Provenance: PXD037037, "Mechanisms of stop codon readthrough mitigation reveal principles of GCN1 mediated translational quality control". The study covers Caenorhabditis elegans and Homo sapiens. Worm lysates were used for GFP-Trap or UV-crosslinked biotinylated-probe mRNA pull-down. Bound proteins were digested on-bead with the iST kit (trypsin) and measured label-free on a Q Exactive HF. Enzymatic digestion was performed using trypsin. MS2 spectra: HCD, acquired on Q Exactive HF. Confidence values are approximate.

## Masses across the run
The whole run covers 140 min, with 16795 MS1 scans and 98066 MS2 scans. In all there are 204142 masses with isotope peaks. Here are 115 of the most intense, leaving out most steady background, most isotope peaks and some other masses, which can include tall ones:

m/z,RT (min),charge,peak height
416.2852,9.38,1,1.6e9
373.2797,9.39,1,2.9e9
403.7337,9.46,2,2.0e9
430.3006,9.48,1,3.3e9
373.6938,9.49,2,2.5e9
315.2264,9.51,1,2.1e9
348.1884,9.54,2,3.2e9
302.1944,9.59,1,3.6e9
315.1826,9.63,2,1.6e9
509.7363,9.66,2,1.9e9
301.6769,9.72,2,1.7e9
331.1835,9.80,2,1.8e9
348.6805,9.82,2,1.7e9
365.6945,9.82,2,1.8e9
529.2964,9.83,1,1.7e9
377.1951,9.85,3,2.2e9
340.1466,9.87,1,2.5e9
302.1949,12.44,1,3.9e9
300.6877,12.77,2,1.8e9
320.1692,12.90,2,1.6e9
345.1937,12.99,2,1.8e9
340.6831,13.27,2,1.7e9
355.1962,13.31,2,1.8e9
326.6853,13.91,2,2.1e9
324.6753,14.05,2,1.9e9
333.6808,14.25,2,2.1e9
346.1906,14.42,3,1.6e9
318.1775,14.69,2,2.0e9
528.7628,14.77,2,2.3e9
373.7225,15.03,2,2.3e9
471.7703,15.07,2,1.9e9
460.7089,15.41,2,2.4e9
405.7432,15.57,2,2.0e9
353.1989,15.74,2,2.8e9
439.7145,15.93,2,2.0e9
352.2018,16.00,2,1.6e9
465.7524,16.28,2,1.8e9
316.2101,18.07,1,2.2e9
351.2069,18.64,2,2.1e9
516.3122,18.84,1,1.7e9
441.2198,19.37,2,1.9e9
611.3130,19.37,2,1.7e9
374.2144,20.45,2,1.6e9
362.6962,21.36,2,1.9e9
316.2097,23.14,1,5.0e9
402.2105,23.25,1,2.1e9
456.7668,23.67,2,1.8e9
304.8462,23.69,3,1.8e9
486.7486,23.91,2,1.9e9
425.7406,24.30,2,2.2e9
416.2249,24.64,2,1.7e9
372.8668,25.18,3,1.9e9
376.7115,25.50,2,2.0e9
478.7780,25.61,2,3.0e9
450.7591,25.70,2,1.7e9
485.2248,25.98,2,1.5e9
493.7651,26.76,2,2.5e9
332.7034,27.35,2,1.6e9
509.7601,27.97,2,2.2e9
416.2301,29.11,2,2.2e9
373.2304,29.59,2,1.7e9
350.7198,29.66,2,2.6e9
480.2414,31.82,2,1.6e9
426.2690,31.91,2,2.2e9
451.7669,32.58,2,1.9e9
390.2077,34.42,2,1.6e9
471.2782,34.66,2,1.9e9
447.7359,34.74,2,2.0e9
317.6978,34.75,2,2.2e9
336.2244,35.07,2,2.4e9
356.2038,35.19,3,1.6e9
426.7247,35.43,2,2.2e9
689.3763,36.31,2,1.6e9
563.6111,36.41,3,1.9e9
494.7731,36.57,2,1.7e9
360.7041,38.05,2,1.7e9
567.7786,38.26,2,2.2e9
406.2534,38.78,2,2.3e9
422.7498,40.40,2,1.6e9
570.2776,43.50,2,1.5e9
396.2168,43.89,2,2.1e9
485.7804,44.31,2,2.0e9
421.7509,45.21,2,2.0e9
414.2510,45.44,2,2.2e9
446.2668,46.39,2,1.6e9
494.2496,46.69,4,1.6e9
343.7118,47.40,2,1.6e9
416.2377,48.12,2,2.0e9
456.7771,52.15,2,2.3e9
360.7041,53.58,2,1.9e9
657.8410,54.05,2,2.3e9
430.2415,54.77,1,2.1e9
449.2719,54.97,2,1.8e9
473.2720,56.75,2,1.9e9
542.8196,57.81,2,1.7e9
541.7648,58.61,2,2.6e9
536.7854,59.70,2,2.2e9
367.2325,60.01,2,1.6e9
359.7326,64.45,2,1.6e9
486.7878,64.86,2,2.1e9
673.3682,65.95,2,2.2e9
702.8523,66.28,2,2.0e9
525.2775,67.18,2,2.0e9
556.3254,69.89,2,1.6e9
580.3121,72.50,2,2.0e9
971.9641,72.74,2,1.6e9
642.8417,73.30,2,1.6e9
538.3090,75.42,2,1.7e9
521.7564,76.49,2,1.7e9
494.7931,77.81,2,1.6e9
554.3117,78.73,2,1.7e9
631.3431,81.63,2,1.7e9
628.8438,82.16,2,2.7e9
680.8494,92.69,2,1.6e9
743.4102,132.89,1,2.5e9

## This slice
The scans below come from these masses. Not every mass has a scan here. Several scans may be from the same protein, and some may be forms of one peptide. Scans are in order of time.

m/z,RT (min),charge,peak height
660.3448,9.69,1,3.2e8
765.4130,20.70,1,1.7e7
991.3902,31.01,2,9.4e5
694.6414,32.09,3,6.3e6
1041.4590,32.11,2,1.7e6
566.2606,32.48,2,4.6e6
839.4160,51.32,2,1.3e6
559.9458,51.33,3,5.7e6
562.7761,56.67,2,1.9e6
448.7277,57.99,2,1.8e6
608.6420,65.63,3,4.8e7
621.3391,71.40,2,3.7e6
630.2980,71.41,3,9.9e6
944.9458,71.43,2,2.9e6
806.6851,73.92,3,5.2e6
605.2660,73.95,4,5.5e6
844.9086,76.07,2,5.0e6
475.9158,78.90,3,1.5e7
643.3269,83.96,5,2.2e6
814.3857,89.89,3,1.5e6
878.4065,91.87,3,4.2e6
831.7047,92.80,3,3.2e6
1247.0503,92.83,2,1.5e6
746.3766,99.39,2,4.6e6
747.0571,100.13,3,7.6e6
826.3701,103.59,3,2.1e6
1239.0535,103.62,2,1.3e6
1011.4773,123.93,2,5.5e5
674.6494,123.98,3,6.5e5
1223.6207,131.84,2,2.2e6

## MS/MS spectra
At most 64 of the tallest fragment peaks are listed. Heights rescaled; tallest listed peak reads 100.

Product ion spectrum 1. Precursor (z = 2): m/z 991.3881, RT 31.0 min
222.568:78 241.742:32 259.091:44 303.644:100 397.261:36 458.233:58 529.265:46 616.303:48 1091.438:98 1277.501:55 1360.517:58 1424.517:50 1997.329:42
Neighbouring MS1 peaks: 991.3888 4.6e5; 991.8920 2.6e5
Peak annotations: 458.23 is y_4; 529.27 is y_5; 616.30 is y_6; 1091.44 is y_10; 1277.50 is y_12; 259.09 is int(EE)
Interpretation: EAEEVM(ox)DAGC(cam)Q(deam)ESAGPER (85%); anything else (15%)

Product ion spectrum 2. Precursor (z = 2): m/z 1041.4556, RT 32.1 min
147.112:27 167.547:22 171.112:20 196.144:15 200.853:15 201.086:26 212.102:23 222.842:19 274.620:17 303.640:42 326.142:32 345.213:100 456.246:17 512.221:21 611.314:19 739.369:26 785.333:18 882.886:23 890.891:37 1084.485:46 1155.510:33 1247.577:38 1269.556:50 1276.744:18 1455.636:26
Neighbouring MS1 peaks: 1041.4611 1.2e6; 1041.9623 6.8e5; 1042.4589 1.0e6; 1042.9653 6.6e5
Peak annotations: 147.11 is y_1; 345.21 is y_3; 611.31 is y_5; 739.37 is y_6; 1084.49 is y_9; 1155.51 is y_10; 1269.56 is y_11; 1455.64 is y_12; 785.33 is y_13²⁺; 890.89 is y_15²⁺; 201.09 is b_2; 456.25 is y_4-H2O; 212.10 is int(PN); 326.14 is int(PNN); 512.22 is int(PNNW)
Interpretation: AETPNNWNATEDQHEPTK (99%)

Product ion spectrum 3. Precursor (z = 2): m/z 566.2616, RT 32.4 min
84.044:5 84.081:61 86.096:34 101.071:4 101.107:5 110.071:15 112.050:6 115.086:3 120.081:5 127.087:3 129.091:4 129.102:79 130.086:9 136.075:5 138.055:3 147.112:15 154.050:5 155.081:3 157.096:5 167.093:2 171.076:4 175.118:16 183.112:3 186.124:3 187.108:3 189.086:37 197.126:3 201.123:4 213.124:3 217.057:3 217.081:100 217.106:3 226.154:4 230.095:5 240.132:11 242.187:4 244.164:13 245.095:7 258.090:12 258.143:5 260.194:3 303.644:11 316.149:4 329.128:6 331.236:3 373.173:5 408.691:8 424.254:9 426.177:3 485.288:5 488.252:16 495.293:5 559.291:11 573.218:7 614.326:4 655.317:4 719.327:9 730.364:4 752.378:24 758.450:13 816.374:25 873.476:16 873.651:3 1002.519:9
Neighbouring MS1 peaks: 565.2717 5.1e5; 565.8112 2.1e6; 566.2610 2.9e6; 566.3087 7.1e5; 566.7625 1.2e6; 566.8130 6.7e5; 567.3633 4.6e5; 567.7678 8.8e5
Peak annotations: 147.11 is y_1; 244.16 is y_2; 488.25 is y_4; 559.29 is y_5; 719.33 is y_6; 816.37 is y_7; 408.69 is y_7²⁺; 217.08 is b_2; 316.15 is b_3; 129.10 is y_1-H2O; 130.09 is y_1-NH3; 226.15 is y_2-H2O; 424.25 is y_4-CH4SO; 495.29 is y_5-CH4SO; 655.32 is y_6-CH4SO; 752.38 is y_7-CH4SO; 189.09 is a_2; 329.13 is int(PC(cam)A); 426.18 is int(PC(cam)AP); 573.22 is int(PC(cam)APM(ox)); 84.04 is imm(E-H2O); 84.08 is imm(K-NH3); 101.11 is imm(K)
Interpretation: SEVPC(cam)APM(ox)PK (99%)

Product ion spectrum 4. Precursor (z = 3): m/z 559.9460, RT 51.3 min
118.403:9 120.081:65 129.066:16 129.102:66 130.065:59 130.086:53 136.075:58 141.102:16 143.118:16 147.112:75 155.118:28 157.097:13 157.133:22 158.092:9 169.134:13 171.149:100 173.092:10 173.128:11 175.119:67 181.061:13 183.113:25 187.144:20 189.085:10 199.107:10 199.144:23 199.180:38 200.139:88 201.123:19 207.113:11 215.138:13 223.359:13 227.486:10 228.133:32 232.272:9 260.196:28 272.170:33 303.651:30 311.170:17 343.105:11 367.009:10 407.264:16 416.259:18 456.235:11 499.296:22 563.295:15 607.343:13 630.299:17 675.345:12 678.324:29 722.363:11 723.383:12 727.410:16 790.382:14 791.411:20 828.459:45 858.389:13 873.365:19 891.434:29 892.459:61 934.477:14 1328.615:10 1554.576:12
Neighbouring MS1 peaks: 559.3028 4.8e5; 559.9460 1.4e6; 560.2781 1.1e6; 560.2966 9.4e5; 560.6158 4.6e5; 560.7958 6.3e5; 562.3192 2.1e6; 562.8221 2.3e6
Peak annotations: 147.11 is y_1; 260.20 is y_2; 407.26 is y_3; 607.34 is y_5; 722.36 is y_6; 199.14 is b_2; 630.30 is b_5; 129.10 is y_1-H2O; 130.09 is y_1-NH3; 171.15 is a_2; 120.08 is imm(F)
Interpretation: VVC(cam)RDPTQDAEFLK (99%)

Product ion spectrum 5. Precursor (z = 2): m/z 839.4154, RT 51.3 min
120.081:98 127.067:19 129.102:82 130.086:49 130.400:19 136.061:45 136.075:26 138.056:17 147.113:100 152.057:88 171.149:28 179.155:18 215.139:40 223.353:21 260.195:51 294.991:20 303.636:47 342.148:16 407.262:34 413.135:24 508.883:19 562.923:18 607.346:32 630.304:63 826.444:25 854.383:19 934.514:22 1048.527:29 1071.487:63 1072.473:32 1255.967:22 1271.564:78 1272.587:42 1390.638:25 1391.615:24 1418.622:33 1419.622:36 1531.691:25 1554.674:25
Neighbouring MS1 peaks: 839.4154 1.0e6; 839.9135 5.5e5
The same neutral mass as scan 4, in a different charge state and at about the same time. The peaks in common include scan 4's b_5, y_1, y_2, y_3 and y_5.
Peak annotations: 147.11 is y_1; 260.20 is y_2; 407.26 is y_3; 607.35 is y_5; 1048.53 is y_9; 630.30 is b_5; 1071.49 is b_9; 1271.56 is b_11; 1418.62 is b_12; 1531.69 is b_13; 129.10 is y_1-H2O; 130.09 is y_1-NH3; 171.15 is a_2; 1390.64 is a_12; 120.08 is imm(F); 1419.62 is b_12 iso1
Interpretation: VVC(cam)RDPTQDAEFLK (90%)

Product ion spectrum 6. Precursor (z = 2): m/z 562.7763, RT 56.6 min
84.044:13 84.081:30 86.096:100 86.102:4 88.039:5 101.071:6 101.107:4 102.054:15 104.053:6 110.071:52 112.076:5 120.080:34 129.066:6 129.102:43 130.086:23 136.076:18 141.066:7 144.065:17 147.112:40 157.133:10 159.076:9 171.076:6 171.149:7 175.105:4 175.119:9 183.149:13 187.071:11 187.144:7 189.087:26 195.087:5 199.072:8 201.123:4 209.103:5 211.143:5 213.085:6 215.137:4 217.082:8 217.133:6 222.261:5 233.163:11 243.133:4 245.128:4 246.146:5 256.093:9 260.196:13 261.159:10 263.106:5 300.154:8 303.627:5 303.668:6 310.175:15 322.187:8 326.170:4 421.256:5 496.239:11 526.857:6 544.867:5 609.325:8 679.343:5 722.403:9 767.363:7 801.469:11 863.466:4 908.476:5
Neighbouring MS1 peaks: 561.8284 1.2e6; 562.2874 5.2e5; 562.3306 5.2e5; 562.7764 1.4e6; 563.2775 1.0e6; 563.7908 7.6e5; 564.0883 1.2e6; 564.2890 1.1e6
Peak annotations: 147.11 is y_1; 310.18 is y_2; 496.24 is y_4; 609.33 is y_5; 722.40 is y_6; 908.48 is y_8; 217.08 is b_2; 129.10 is y_1-H2O; 130.09 is y_1-NH3; 199.07 is b_2-H2O; 256.09 is b_3-H2O; 88.04 is a_1; 189.09 is a_2; 300.15 is int(GEL); 84.04 is imm(E-H2O); 84.08 is imm(K-NH3); 86.10 is imm(L/I); 101.11 is imm(K); 102.05 is imm(E); 136.08 is imm(Y)
Interpretation: DTGELLGEYK (99%)

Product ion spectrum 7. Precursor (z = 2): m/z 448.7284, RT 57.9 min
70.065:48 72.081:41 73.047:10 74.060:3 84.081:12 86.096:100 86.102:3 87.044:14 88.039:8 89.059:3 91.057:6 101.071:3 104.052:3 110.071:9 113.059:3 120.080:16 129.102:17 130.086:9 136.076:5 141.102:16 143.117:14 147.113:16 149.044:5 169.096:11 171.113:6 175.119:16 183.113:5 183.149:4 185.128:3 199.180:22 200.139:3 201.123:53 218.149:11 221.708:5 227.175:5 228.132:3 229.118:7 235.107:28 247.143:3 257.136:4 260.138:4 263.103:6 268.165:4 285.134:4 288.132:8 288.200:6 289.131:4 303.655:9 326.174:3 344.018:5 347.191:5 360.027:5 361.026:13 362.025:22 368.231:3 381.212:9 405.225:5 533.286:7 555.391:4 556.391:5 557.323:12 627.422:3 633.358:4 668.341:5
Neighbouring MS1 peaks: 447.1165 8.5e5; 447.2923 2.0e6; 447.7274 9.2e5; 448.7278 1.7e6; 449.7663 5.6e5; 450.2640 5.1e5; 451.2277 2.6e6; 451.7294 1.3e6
Peak annotations: 147.11 is y_1; 218.15 is y_2; 381.21 is y_3; 668.34 is y_5; 229.12 is b_2; 129.10 is y_1-H2O; 130.09 is y_1-NH3; 200.14 is y_2-H2O; 88.04 is a_1; 201.12 is a_2; 74.06 is imm(T); 84.08 is imm(K-NH3); 86.10 is imm(L/I); 136.08 is imm(Y)
Interpretation: DLTWYAK (30%); anything else (70%)

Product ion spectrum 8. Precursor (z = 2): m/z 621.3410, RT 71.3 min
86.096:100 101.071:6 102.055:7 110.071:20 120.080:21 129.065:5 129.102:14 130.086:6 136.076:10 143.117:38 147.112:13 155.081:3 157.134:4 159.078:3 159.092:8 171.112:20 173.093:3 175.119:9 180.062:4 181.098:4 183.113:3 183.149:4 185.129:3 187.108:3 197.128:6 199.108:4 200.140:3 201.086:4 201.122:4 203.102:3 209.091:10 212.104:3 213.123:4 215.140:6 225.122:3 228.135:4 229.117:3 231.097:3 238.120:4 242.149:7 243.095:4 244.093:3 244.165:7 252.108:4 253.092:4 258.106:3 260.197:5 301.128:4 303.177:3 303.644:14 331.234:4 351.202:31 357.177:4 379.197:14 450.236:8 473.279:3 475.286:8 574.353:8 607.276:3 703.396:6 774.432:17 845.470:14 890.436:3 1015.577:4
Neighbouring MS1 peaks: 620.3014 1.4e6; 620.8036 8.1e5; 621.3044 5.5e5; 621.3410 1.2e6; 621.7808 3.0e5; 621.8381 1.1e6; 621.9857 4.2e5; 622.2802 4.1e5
Peak annotations: 147.11 is y_1; 260.20 is y_2; 331.23 is y_3; 475.29 is y_5; 574.35 is y_6; 703.40 is y_7; 774.43 is y_8; 845.47 is y_9; 1015.58 is y_11; 129.10 is y_1-H2O; 130.09 is y_1-NH3; 209.09 is b_2-H2O; 379.20 is b_4-H2O; 450.24 is b_5-H2O; 102.06 is a_1; 199.11 is a_2; 143.12 is int(GL-CO); 155.08 is int(PG); 157.13 is int(LA-CO); 159.08 is int(SA); 171.11 is int(GL); 173.09 is int(AE-CO); 185.13 is int(LA); 201.09 is int(AE); 201.12 is int(EV-CO); 229.12 is int(EV); 242.15 is int(GLA); 357.18 is int(AEVG); 86.10 is imm(L/I)
Interpretation: EPGLAAEVGSALK (99%)

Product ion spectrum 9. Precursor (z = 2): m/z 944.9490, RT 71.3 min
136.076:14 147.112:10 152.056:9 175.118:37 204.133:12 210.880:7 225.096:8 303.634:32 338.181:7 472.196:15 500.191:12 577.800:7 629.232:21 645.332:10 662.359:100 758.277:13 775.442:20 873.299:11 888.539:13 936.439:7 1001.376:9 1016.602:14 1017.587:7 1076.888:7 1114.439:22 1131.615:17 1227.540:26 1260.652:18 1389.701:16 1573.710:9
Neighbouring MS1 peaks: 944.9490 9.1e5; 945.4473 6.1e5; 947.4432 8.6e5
Peak annotations: 175.12 is y_1; 338.18 is y_2; 662.36 is y_5; 775.44 is y_6; 888.54 is y_7; 1131.62 is y_9; 1260.65 is y_10; 1389.70 is y_11; 500.19 is b_5; 629.23 is b_6; 758.28 is b_7; 873.30 is b_8; 1114.44 is b_10; 1227.54 is b_11; 645.33 is y_5-NH3; 472.20 is a_5; 936.44 is precursor-NH3²⁺; 225.10 is int(SH); 136.08 is imm(Y)
Interpretation: SGMSHEEDQLIPNLYR (99%)

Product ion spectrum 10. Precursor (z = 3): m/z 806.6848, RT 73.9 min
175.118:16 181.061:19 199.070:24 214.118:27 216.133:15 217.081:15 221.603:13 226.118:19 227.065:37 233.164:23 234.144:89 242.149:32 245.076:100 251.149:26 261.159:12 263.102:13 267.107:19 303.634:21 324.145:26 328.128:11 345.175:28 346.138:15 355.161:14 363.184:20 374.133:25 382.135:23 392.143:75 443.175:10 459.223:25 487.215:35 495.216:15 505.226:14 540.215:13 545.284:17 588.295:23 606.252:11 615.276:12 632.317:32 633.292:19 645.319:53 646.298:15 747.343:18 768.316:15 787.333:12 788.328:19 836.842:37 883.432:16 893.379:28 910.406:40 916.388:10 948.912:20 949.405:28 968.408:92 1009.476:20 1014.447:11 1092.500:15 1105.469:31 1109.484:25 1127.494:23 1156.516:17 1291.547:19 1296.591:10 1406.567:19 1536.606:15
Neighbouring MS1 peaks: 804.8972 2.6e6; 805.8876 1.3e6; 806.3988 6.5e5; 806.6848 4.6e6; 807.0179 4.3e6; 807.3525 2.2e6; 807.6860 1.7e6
Peak annotations: 234.14 is y_2; 363.18 is y_3; 588.30 is y_5; 645.32 is y_6; 968.41 is y_8; 1105.47 is y_9; 1291.55 is y_10; 1406.57 is y_11; 768.32 is y_12²⁺; 836.84 is y_13²⁺; 893.38 is y_14²⁺; 245.08 is b_2; 392.14 is b_3; 505.23 is b_4; 633.29 is b_5; 883.43 is b_7; 1127.49 is b_9; 216.13 is y_2-H2O; 345.18 is y_3-H2O; 787.33 is y_7-H2O; 788.33 is y_7-NH3; 227.07 is b_2-H2O; 374.13 is b_3-H2O; 487.22 is b_4-H2O; 615.28 is b_5-H2O; 1109.48 is b_9-H2O; 217.08 is a_2; 226.12 is int(PQ); 233.16 is int(FL-CO); 242.15 is int(LQ); 251.15 is int(LH); 261.16 is int(FL); 263.10 is int(DF); 267.11 is int(HE); 324.15 is int(WH); 355.16 is int(PQE); 382.14 is int(HED); 495.22 is int(LHED)
Interpretation: EDFLQLHEDWHYC(cam)GPQESK (99%)

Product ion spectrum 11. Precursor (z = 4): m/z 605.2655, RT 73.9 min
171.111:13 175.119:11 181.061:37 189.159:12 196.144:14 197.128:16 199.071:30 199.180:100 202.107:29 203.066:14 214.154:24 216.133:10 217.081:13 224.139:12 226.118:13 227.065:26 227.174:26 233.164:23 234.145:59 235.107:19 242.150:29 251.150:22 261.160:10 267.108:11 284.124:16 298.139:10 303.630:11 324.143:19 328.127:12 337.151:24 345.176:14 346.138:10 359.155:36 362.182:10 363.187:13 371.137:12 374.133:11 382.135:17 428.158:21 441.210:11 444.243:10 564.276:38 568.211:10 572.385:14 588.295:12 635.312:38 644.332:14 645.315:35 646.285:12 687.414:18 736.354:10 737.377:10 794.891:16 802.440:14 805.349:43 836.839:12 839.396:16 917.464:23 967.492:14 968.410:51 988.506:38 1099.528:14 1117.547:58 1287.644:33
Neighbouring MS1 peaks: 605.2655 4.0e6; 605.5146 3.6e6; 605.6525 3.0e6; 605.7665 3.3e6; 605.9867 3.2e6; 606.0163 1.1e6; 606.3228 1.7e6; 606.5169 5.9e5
The same neutral mass as scan 10, at another charge and at about the same time. Recurring here: that scan's y_2, y_3, y_5, y_6, y_8 and y_13²⁺.
Peak annotations: 234.15 is y_2; 363.19 is y_3; 588.30 is y_5; 645.32 is y_6; 805.35 is y_7; 968.41 is y_8; 646.29 is y_10²⁺; 836.84 is y_13²⁺; 216.13 is y_2-H2O; 345.18 is y_3-H2O; 227.07 is b_2-H2O; 374.13 is b_3-H2O; 217.08 is a_2; 382.14 is int(HED); 568.21 is int(HEDW)
Interpretation: EDFLQLHEDWHYC(cam)GPQESK (90%)

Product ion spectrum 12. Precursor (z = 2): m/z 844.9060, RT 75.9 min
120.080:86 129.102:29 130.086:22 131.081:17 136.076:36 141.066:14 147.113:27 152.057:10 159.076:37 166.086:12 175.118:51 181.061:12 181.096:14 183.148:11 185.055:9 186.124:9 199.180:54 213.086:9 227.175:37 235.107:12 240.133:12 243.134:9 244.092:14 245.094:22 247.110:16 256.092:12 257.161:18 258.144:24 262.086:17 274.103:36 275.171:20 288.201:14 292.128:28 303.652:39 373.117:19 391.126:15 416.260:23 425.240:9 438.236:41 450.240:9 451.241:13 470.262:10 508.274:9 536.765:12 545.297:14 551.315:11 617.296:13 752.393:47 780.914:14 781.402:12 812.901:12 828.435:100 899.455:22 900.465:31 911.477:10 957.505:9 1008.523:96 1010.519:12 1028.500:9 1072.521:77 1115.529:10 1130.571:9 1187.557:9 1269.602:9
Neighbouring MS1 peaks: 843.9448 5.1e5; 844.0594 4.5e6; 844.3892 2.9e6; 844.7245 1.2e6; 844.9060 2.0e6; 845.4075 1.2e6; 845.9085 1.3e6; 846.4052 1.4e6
Peak annotations: 175.12 is y_1; 288.20 is y_2; 416.26 is y_3; 545.30 is y_4; 828.44 is y_6; 1072.52 is y_8; 536.77 is y_8²⁺; 227.18 is b_2; 470.26 is b_4; 617.30 is b_5; 911.48 is y_7-CH4SO; 1008.52 is y_8-CH4SO; 1269.60 is y_10-CH4SO; 199.18 is a_2; 373.12 is int(ENM(ox)-H2O); 391.13 is int(ENM(ox))
Interpretation: LLENM(ox)PM(ox)PWEQIR (99%)

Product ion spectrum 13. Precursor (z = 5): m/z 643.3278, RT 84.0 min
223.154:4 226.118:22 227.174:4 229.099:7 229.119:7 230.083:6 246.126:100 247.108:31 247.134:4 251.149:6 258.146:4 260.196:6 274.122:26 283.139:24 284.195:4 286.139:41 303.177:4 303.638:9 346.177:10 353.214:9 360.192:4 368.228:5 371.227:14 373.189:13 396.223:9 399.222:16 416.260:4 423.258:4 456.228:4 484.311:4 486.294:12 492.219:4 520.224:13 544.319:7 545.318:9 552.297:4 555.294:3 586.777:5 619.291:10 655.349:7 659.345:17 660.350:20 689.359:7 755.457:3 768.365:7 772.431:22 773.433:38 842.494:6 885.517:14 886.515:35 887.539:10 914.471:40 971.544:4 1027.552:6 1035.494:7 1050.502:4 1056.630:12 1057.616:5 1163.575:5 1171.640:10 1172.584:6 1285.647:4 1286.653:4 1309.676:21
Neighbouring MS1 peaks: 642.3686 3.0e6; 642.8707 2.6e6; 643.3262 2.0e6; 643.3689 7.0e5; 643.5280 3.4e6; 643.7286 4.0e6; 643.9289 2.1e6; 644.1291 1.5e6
Peak annotations: 260.20 is y_2; 423.26 is y_3; 552.30 is y_4; 689.36 is y_5; 914.47 is y_7; 1027.55 is y_8; 1309.68 is y_11; 655.35 is y_11²⁺; 274.12 is b_2; 373.19 is b_3; 520.22 is b_4; 619.29 is b_5; 456.23 is b_4-CH4SO; 555.29 is b_5-CH4SO; 246.13 is a_2; 283.14 is int(PGQ); 346.18 is int(VM(ox)V); 360.19 is int(IVM(ox)); 396.22 is int(LPGQ); 492.22 is int(PQHE); 768.37 is int(PQHEYL)
Interpretation: C(cam)IVM(ox)VPQWGTHQTVHLPGQLPQHEYLK (90%)
Probably mixed in: IDGLLIDQIQR [z=2] - 229.12 is b_2; 286.14 is b_3; 303.18 is y_2; 399.22 is b_4; 416.26 is y_3; 544.32 is y_4; 659.35 is y_5; 772.43 is y_6; 885.52 is y_7

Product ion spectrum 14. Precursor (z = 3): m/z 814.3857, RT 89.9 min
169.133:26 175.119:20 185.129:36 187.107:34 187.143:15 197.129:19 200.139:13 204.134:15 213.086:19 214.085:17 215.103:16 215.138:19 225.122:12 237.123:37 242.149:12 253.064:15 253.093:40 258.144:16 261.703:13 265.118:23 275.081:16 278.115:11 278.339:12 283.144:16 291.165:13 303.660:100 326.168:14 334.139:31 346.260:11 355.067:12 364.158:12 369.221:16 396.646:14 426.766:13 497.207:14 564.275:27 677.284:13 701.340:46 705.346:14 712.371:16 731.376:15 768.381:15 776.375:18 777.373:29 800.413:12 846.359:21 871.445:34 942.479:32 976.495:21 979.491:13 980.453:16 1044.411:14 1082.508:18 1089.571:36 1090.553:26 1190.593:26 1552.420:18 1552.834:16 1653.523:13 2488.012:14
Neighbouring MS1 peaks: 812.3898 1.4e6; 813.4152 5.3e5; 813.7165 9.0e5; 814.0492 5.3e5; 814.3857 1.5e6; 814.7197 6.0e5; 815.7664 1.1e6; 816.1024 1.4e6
Peak annotations: 204.13 is y_2; 291.17 is y_3; 564.28 is y_5; 701.34 is y_6; 800.41 is y_7; 871.45 is y_8; 942.48 is y_9; 1190.59 is y_11; 731.38 is y_14²⁺; 185.13 is b_2; 187.11 is y_2-NH3; 846.36 is b_8-NH3; 242.15 is int(AAV); 258.14 is int(LSG)
Interpretation: ALSGM(ox)C(cam)NIDTGLTFAAVHC(cam)LSGK isolated at M+2 (95%)

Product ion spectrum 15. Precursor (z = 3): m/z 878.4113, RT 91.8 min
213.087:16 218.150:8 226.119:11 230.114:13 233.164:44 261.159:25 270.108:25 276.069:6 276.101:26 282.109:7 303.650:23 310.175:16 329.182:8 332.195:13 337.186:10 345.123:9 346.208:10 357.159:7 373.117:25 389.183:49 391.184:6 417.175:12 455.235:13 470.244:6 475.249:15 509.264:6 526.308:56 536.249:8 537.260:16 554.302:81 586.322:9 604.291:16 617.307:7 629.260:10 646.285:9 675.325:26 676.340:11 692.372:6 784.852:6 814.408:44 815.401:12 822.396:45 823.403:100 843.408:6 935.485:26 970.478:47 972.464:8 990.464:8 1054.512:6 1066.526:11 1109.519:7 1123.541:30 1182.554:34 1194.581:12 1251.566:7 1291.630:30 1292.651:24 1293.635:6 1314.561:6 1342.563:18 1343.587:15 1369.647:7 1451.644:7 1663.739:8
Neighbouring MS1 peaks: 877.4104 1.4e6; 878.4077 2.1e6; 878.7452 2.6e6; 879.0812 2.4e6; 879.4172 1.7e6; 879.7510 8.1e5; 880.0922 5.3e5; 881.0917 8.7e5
Peak annotations: 218.15 is y_2; 346.21 is y_3; 475.25 is y_4; 604.29 is y_5; 675.33 is y_6; 822.40 is y_7; 935.49 is y_8; 1066.53 is y_9; 1123.54 is y_10; 1194.58 is y_11; 1291.63 is y_12; 1451.64 is y_13; 1663.74 is y_15; 455.24 is b_4; 554.30 is b_5; 823.40 is b_8; 970.48 is b_9; 1182.55 is b_11; 1342.56 is b_12; 329.18 is y_3-NH3; 526.31 is a_5; 213.09 is int(PD); 226.12 is int(PAG); 233.16 is int(LF-CO); 261.16 is int(LF); 270.11 is int(PGD); 332.20 is int(LFA); 357.16 is int(PAGM); 373.12 is int(PDC(cam)); 417.18 is int(PGDF); 470.24 is int(PAGML); 617.31 is int(PAGMLF)
Interpretation: RSPNVPGDFPDC(cam)PAGMLFAEEQAK (90%)

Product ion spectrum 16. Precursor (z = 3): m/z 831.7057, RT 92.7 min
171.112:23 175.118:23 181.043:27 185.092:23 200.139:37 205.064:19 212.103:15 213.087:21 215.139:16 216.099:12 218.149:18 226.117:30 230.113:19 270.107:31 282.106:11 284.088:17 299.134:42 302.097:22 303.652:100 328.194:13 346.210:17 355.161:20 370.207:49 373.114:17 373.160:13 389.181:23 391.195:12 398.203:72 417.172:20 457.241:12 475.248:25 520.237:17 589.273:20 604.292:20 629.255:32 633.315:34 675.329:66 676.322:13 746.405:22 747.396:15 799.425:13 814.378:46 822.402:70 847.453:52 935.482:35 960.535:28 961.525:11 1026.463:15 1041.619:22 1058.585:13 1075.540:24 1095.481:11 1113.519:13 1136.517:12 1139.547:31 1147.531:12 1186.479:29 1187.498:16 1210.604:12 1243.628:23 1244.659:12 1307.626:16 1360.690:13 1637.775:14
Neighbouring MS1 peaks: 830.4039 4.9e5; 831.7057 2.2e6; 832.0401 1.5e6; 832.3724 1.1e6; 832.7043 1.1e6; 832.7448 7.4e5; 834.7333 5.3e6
Relative to scan 15, the neutral mass is about 140.12 Da lighter. The peaks in common include scan 15's y_2, y_3, y_4, y_5, y_6, y_7 and y_8.
Peak annotations: 218.15 is y_2; 346.21 is y_3; 475.25 is y_4; 604.29 is y_5; 675.33 is y_6; 822.40 is y_7; 935.48 is y_8; 1139.55 is y_10; 1307.63 is y_12; 185.09 is b_2; 299.13 is b_3; 398.20 is b_4; 814.38 is b_8; 1186.48 is b_11; 200.14 is y_2-H2O; 457.24 is y_4-H2O; 1075.54 is y_10-CH4SO; 1243.63 is y_12-CH4SO; 282.11 is b_3-NH3; 370.21 is a_4; 226.12 is int(PAG); 270.11 is int(PGD); 373.11 is int(PDC(cam)); 629.26 is int(PGDFPD)
Interpretation: SPNVPGDFPDC(cam)PAGM(ox)LFAEEQAK (99%)

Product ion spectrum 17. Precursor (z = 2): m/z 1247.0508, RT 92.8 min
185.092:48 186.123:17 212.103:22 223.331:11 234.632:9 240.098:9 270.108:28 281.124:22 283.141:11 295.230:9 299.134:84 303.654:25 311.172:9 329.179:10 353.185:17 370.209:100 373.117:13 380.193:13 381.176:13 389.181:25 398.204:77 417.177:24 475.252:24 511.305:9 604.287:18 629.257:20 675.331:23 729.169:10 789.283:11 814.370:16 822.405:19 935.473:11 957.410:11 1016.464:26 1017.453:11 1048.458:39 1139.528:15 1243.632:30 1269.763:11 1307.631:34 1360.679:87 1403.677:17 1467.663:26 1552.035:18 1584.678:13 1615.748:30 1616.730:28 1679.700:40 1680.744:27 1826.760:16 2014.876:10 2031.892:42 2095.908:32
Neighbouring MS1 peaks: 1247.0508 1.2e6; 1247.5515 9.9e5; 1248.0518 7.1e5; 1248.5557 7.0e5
Same neutral mass as scan 16, at another charge and at about the same time. Recurring here: that scan's b_8, y_4, y_5, y_6, y_7, y_8, y_10 and y_12.
Peak annotations: 475.25 is y_4; 604.29 is y_5; 675.33 is y_6; 822.41 is y_7; 935.47 is y_8; 1139.53 is y_10; 1307.63 is y_12; 1467.66 is y_13; 2095.91 is y_19; 1048.46 is y_19²⁺; 185.09 is b_2; 299.13 is b_3; 398.20 is b_4; 814.37 is b_8; 329.18 is y_3-NH3; 1243.63 is y_12-CH4SO; 1615.75 is y_15-CH4SO; 1016.46 is y_19-CH4SO²⁺; 281.12 is b_3-H2O; 380.19 is b_4-H2O; 381.18 is b_4-NH3; 370.21 is a_4; 270.11 is int(PGD); 311.17 is int(PNV); 373.12 is int(PDC(cam)); 417.18 is int(PGDF); 629.26 is int(PGDFPD)
Interpretation: SPNVPGDFPDC(cam)PAGM(ox)LFAEEQAK (99%)

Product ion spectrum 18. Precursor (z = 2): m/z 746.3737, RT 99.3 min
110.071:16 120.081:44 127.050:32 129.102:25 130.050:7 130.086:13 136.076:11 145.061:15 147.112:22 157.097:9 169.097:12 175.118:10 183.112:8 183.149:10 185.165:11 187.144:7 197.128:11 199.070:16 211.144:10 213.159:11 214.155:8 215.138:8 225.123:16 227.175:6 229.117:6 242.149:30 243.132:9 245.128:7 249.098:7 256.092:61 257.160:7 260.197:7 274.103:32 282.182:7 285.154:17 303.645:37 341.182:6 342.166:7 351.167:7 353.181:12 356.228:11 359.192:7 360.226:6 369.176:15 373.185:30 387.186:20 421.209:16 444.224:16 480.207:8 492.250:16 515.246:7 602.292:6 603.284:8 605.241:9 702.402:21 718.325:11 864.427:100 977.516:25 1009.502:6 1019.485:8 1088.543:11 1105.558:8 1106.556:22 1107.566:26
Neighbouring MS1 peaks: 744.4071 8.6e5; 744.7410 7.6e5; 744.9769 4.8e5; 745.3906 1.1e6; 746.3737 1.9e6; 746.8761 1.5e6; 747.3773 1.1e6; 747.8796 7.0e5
Peak annotations: none
Interpretation: unknown

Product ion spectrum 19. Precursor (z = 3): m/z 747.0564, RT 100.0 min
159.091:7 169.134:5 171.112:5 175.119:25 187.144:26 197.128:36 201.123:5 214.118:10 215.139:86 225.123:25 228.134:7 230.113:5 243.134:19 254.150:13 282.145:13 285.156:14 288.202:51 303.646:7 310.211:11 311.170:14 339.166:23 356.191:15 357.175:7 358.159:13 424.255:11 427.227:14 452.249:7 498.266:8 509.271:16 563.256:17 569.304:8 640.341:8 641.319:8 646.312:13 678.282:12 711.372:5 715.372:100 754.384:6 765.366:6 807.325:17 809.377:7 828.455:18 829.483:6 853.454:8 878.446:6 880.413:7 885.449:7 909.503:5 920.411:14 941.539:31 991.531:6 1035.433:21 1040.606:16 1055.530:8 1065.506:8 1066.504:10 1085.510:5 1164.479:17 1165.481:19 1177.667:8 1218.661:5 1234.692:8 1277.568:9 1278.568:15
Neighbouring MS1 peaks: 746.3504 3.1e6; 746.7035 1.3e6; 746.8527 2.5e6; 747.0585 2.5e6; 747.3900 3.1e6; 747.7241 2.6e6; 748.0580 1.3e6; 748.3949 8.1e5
Peak annotations: 175.12 is y_1; 288.20 is y_2; 715.37 is y_6; 828.46 is y_7; 941.54 is y_8; 1040.61 is y_9; 1177.67 is y_10; 1234.69 is y_11; 885.45 is y_16²⁺; 243.13 is b_2; 357.18 is b_4; 853.45 is y_16-CH4SO²⁺; 225.12 is b_2-H2O; 282.15 is b_3-H2O; 339.17 is b_4-H2O; 452.25 is b_5-H2O; 509.27 is b_6-H2O; 215.14 is a_2; 171.11 is int(IG); 201.12 is int(LS); 228.13 is int(IGG); 285.16 is int(GGLG)
Interpretation: EIGGLGMLSM(ox)GHVLIPQSDLR (40%); ELGGLGMLSM(ox)GHVLIPQSDLR (40%); EIGGLGM(ox)LSMGHVLIPQSDLR (15%)
Probably mixed in: LTLEDLEDSWDR [z=2] - 563.26 is y_4; 678.28 is y_5; 807.33 is y_6; 920.41 is y_7; 1035.43 is y_8; 1164.48 is y_9; 1277.57 is y_10

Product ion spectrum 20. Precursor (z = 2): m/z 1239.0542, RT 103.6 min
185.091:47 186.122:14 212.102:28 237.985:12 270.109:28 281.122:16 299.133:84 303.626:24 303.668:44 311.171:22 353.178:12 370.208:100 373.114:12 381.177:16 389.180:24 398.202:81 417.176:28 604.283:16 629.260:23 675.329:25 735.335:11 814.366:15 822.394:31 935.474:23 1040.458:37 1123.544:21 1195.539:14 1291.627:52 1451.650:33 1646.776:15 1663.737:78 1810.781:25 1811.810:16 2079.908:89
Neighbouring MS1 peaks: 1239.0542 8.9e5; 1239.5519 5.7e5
Relative to scan 17, the neutral mass is about 15.99 Da lighter. Shared peaks include that scan's b_2, b_3, b_4, b_8, y_5, y_6, y_7 and y_8. Shifted by that mass, divided by the ion's charge: that scan's y_10 to 1123.54, y_12 to 1291.63, y_13 to 1451.65, y_19 to 2079.91, y_19²⁺ to 1040.46.
Peak annotations: 604.28 is y_5; 675.33 is y_6; 822.39 is y_7; 935.47 is y_8; 1123.54 is y_10; 1291.63 is y_12; 1451.65 is y_13; 1663.74 is y_15; 1810.78 is y_16; 2079.91 is y_19; 1040.46 is y_19²⁺; 1195.54 is y_22²⁺; 185.09 is b_2; 299.13 is b_3; 398.20 is b_4; 814.37 is b_8; 281.12 is b_3-H2O; 381.18 is b_4-NH3; 370.21 is a_4; 212.10 is int(PN); 270.11 is int(PGD); 311.17 is int(PNV); 373.11 is int(PDC(cam)); 417.18 is int(PGDF)
Interpretation: SPNVPGDFPDC(cam)PAGMLFAEEQAK (99%)

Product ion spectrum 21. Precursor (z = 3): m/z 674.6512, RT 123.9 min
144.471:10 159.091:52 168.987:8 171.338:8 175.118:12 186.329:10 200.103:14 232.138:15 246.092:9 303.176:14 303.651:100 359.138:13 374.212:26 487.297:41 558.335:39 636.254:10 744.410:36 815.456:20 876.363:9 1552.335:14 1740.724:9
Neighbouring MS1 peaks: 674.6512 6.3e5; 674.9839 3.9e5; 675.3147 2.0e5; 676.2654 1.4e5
Peak annotations: 175.12 is y_1; 232.14 is y_2; 303.18 is y_3; 374.21 is y_4; 487.30 is y_5; 558.34 is y_6; 744.41 is y_7; 815.46 is y_8; 200.10 is b_2; 876.36 is b_8; 159.09 is imm(W)
Interpretation: AQEAAEFEEMAAWALAAGR (99%)

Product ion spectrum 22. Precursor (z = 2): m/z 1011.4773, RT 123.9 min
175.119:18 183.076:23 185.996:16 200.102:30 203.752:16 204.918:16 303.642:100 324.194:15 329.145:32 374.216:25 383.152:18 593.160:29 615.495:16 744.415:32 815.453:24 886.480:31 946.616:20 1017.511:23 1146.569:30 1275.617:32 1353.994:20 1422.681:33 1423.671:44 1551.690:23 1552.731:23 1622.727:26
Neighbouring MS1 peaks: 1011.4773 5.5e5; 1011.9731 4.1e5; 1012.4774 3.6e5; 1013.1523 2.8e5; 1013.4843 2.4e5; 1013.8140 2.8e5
The same neutral mass as scan 21, at another charge and at about the same time. The peaks in common include that scan's b_2, y_1, y_4, y_7 and y_8.
Peak annotations: 175.12 is y_1; 374.22 is y_4; 744.42 is y_7; 815.45 is y_8; 886.48 is y_9; 1146.57 is y_11; 1275.62 is y_12; 1422.68 is y_13; 200.10 is b_2; 329.15 is b_3; 183.08 is b_2-NH3; 383.15 is b_4-NH3
Interpretation: AQEAAEFEEMAAWALAAGR (90%)

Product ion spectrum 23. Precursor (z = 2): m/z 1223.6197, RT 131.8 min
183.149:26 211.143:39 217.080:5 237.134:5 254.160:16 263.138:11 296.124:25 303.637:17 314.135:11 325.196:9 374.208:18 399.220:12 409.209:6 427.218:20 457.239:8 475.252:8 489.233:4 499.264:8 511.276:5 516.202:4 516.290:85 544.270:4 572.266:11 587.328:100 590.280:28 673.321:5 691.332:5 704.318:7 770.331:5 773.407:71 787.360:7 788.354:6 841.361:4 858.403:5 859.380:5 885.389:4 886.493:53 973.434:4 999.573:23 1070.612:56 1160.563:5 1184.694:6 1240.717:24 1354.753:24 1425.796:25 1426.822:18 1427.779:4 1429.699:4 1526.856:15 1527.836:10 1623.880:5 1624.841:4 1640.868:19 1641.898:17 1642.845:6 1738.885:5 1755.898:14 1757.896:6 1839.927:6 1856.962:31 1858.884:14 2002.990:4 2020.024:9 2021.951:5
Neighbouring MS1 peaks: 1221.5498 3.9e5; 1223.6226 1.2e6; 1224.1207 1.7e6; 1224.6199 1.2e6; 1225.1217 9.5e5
Peak annotations: 263.14 is y_2; 516.29 is y_4; 587.33 is y_5; 773.41 is y_6; 886.49 is y_7; 999.57 is y_8; 1070.61 is y_9; 1240.72 is y_11; 1354.75 is y_12; 1425.80 is y_13; 1526.86 is y_14; 1640.87 is y_15; 1755.90 is y_16; 1856.96 is y_17; 2020.02 is y_18; 217.08 is b_2; 314.14 is b_3; 427.22 is b_4; 590.28 is b_5; 691.33 is b_6; 499.26 is y_4-NH3; 1623.88 is y_15-NH3; 1738.89 is y_16-NH3; 1839.93 is y_17-NH3; 2002.99 is y_18-NH3; 296.12 is b_3-H2O; 409.21 is b_4-H2O; 572.27 is b_5-H2O; 673.32 is b_6-H2O; 788.35 is b_7-H2O; 399.22 is a_4; 183.15 is int(PL-CO); 211.14 is int(PL); 254.16 is int(PR); 325.20 is int(APR); 374.21 is int(PLY); 475.25 is int(TPLY); 511.28 is int(WAPR); 704.32 is int(PLYTDN)
Interpretation: DTPLYTDNTANGIALLWAPRPF (99%)

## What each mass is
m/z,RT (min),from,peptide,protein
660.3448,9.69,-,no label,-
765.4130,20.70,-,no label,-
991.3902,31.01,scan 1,EAEEVM(ox)DAGC(cam)Q(deam)ESAGPER,POP1
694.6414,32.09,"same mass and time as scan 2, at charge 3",AETPNNWNATEDQHEPTK,PNMA8A
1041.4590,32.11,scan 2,AETPNNWNATEDQHEPTK,PNMA8A
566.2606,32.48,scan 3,SEVPC(cam)APM(ox)PK,POP1
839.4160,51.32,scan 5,VVC(cam)RDPTQDAEFLK,PNMA8A
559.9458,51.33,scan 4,VVC(cam)RDPTQDAEFLK,PNMA8A
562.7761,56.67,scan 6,DTGELLGEYK,WDR83
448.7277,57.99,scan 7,DLTWYAK (only a guess),"MMTAG2, if the peptide is right"
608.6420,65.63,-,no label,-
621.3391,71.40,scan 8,EPGLAAEVGSALK,PNMA8A
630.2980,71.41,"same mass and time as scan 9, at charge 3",SGMSHEEDQLIPNLYR,PRPF8
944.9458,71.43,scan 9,SGMSHEEDQLIPNLYR,PRPF8
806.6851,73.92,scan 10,EDFLQLHEDWHYC(cam)GPQESK,POP1
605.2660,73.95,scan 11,EDFLQLHEDWHYC(cam)GPQESK,POP1
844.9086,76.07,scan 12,LLENM(ox)PM(ox)PWEQIR,PRPF8 (or a close relative)
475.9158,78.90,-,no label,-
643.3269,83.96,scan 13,C(cam)IVM(ox)VPQWGTHQTVHLPGQLPQHEYLK,PRPF8
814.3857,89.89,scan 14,ALSGM(ox)C(cam)NIDTGLTFAAVHC(cam)LSGK isolated at M+2,POP1
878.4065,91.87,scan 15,RSPNVPGDFPDC(cam)PAGMLFAEEQAK,POP1
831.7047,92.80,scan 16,SPNVPGDFPDC(cam)PAGM(ox)LFAEEQAK,POP1
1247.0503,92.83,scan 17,SPNVPGDFPDC(cam)PAGM(ox)LFAEEQAK,POP1
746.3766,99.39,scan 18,no label,-
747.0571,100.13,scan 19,EIGGLGMLSM(ox)GHVLIPQSDLR (site uncertain),PRPF8 (or a close relative)
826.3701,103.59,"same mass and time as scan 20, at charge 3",SPNVPGDFPDC(cam)PAGMLFAEEQAK,POP1
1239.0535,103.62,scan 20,SPNVPGDFPDC(cam)PAGMLFAEEQAK,POP1
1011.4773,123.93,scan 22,AQEAAEFEEMAAWALAAGR,PNMA8A
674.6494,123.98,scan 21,AQEAAEFEEMAAWALAAGR,PNMA8A
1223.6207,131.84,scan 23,DTPLYTDNTANGIALLWAPRPF,PRPF8

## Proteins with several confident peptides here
- Scans 1, 3, 10, 11, 14, 15, 16, 17 and 20: 6 peptides of Ribonucleases P/MRP protein subunit POP1 (POP1, Q99575, Homo sapiens). These scans cover residues 265-287, 655-678, 741-750, 768-785 and 881-899 of its 1024 residues.
- Scans 2, 4, 5, 8, 21 and 22: 4 peptides of Paraneoplastic antigen-like protein 8A (PNMA8A, Q86V59, Homo sapiens). These scans cover residues 95-108, 176-194 and 199-229 of its 439 residues.
- Scans 9, 12, 13, 19 and 23: 5 peptides of Pre-mRNA-processing-splicing factor 8 (PRPF8, Q6P2Q9, Homo sapiens). These scans cover residues 102-114, 390-411, 1321-1341, 1355-1370 and 2144-2170 of its 2335 residues. 2 of the peptides could also come from a close relative.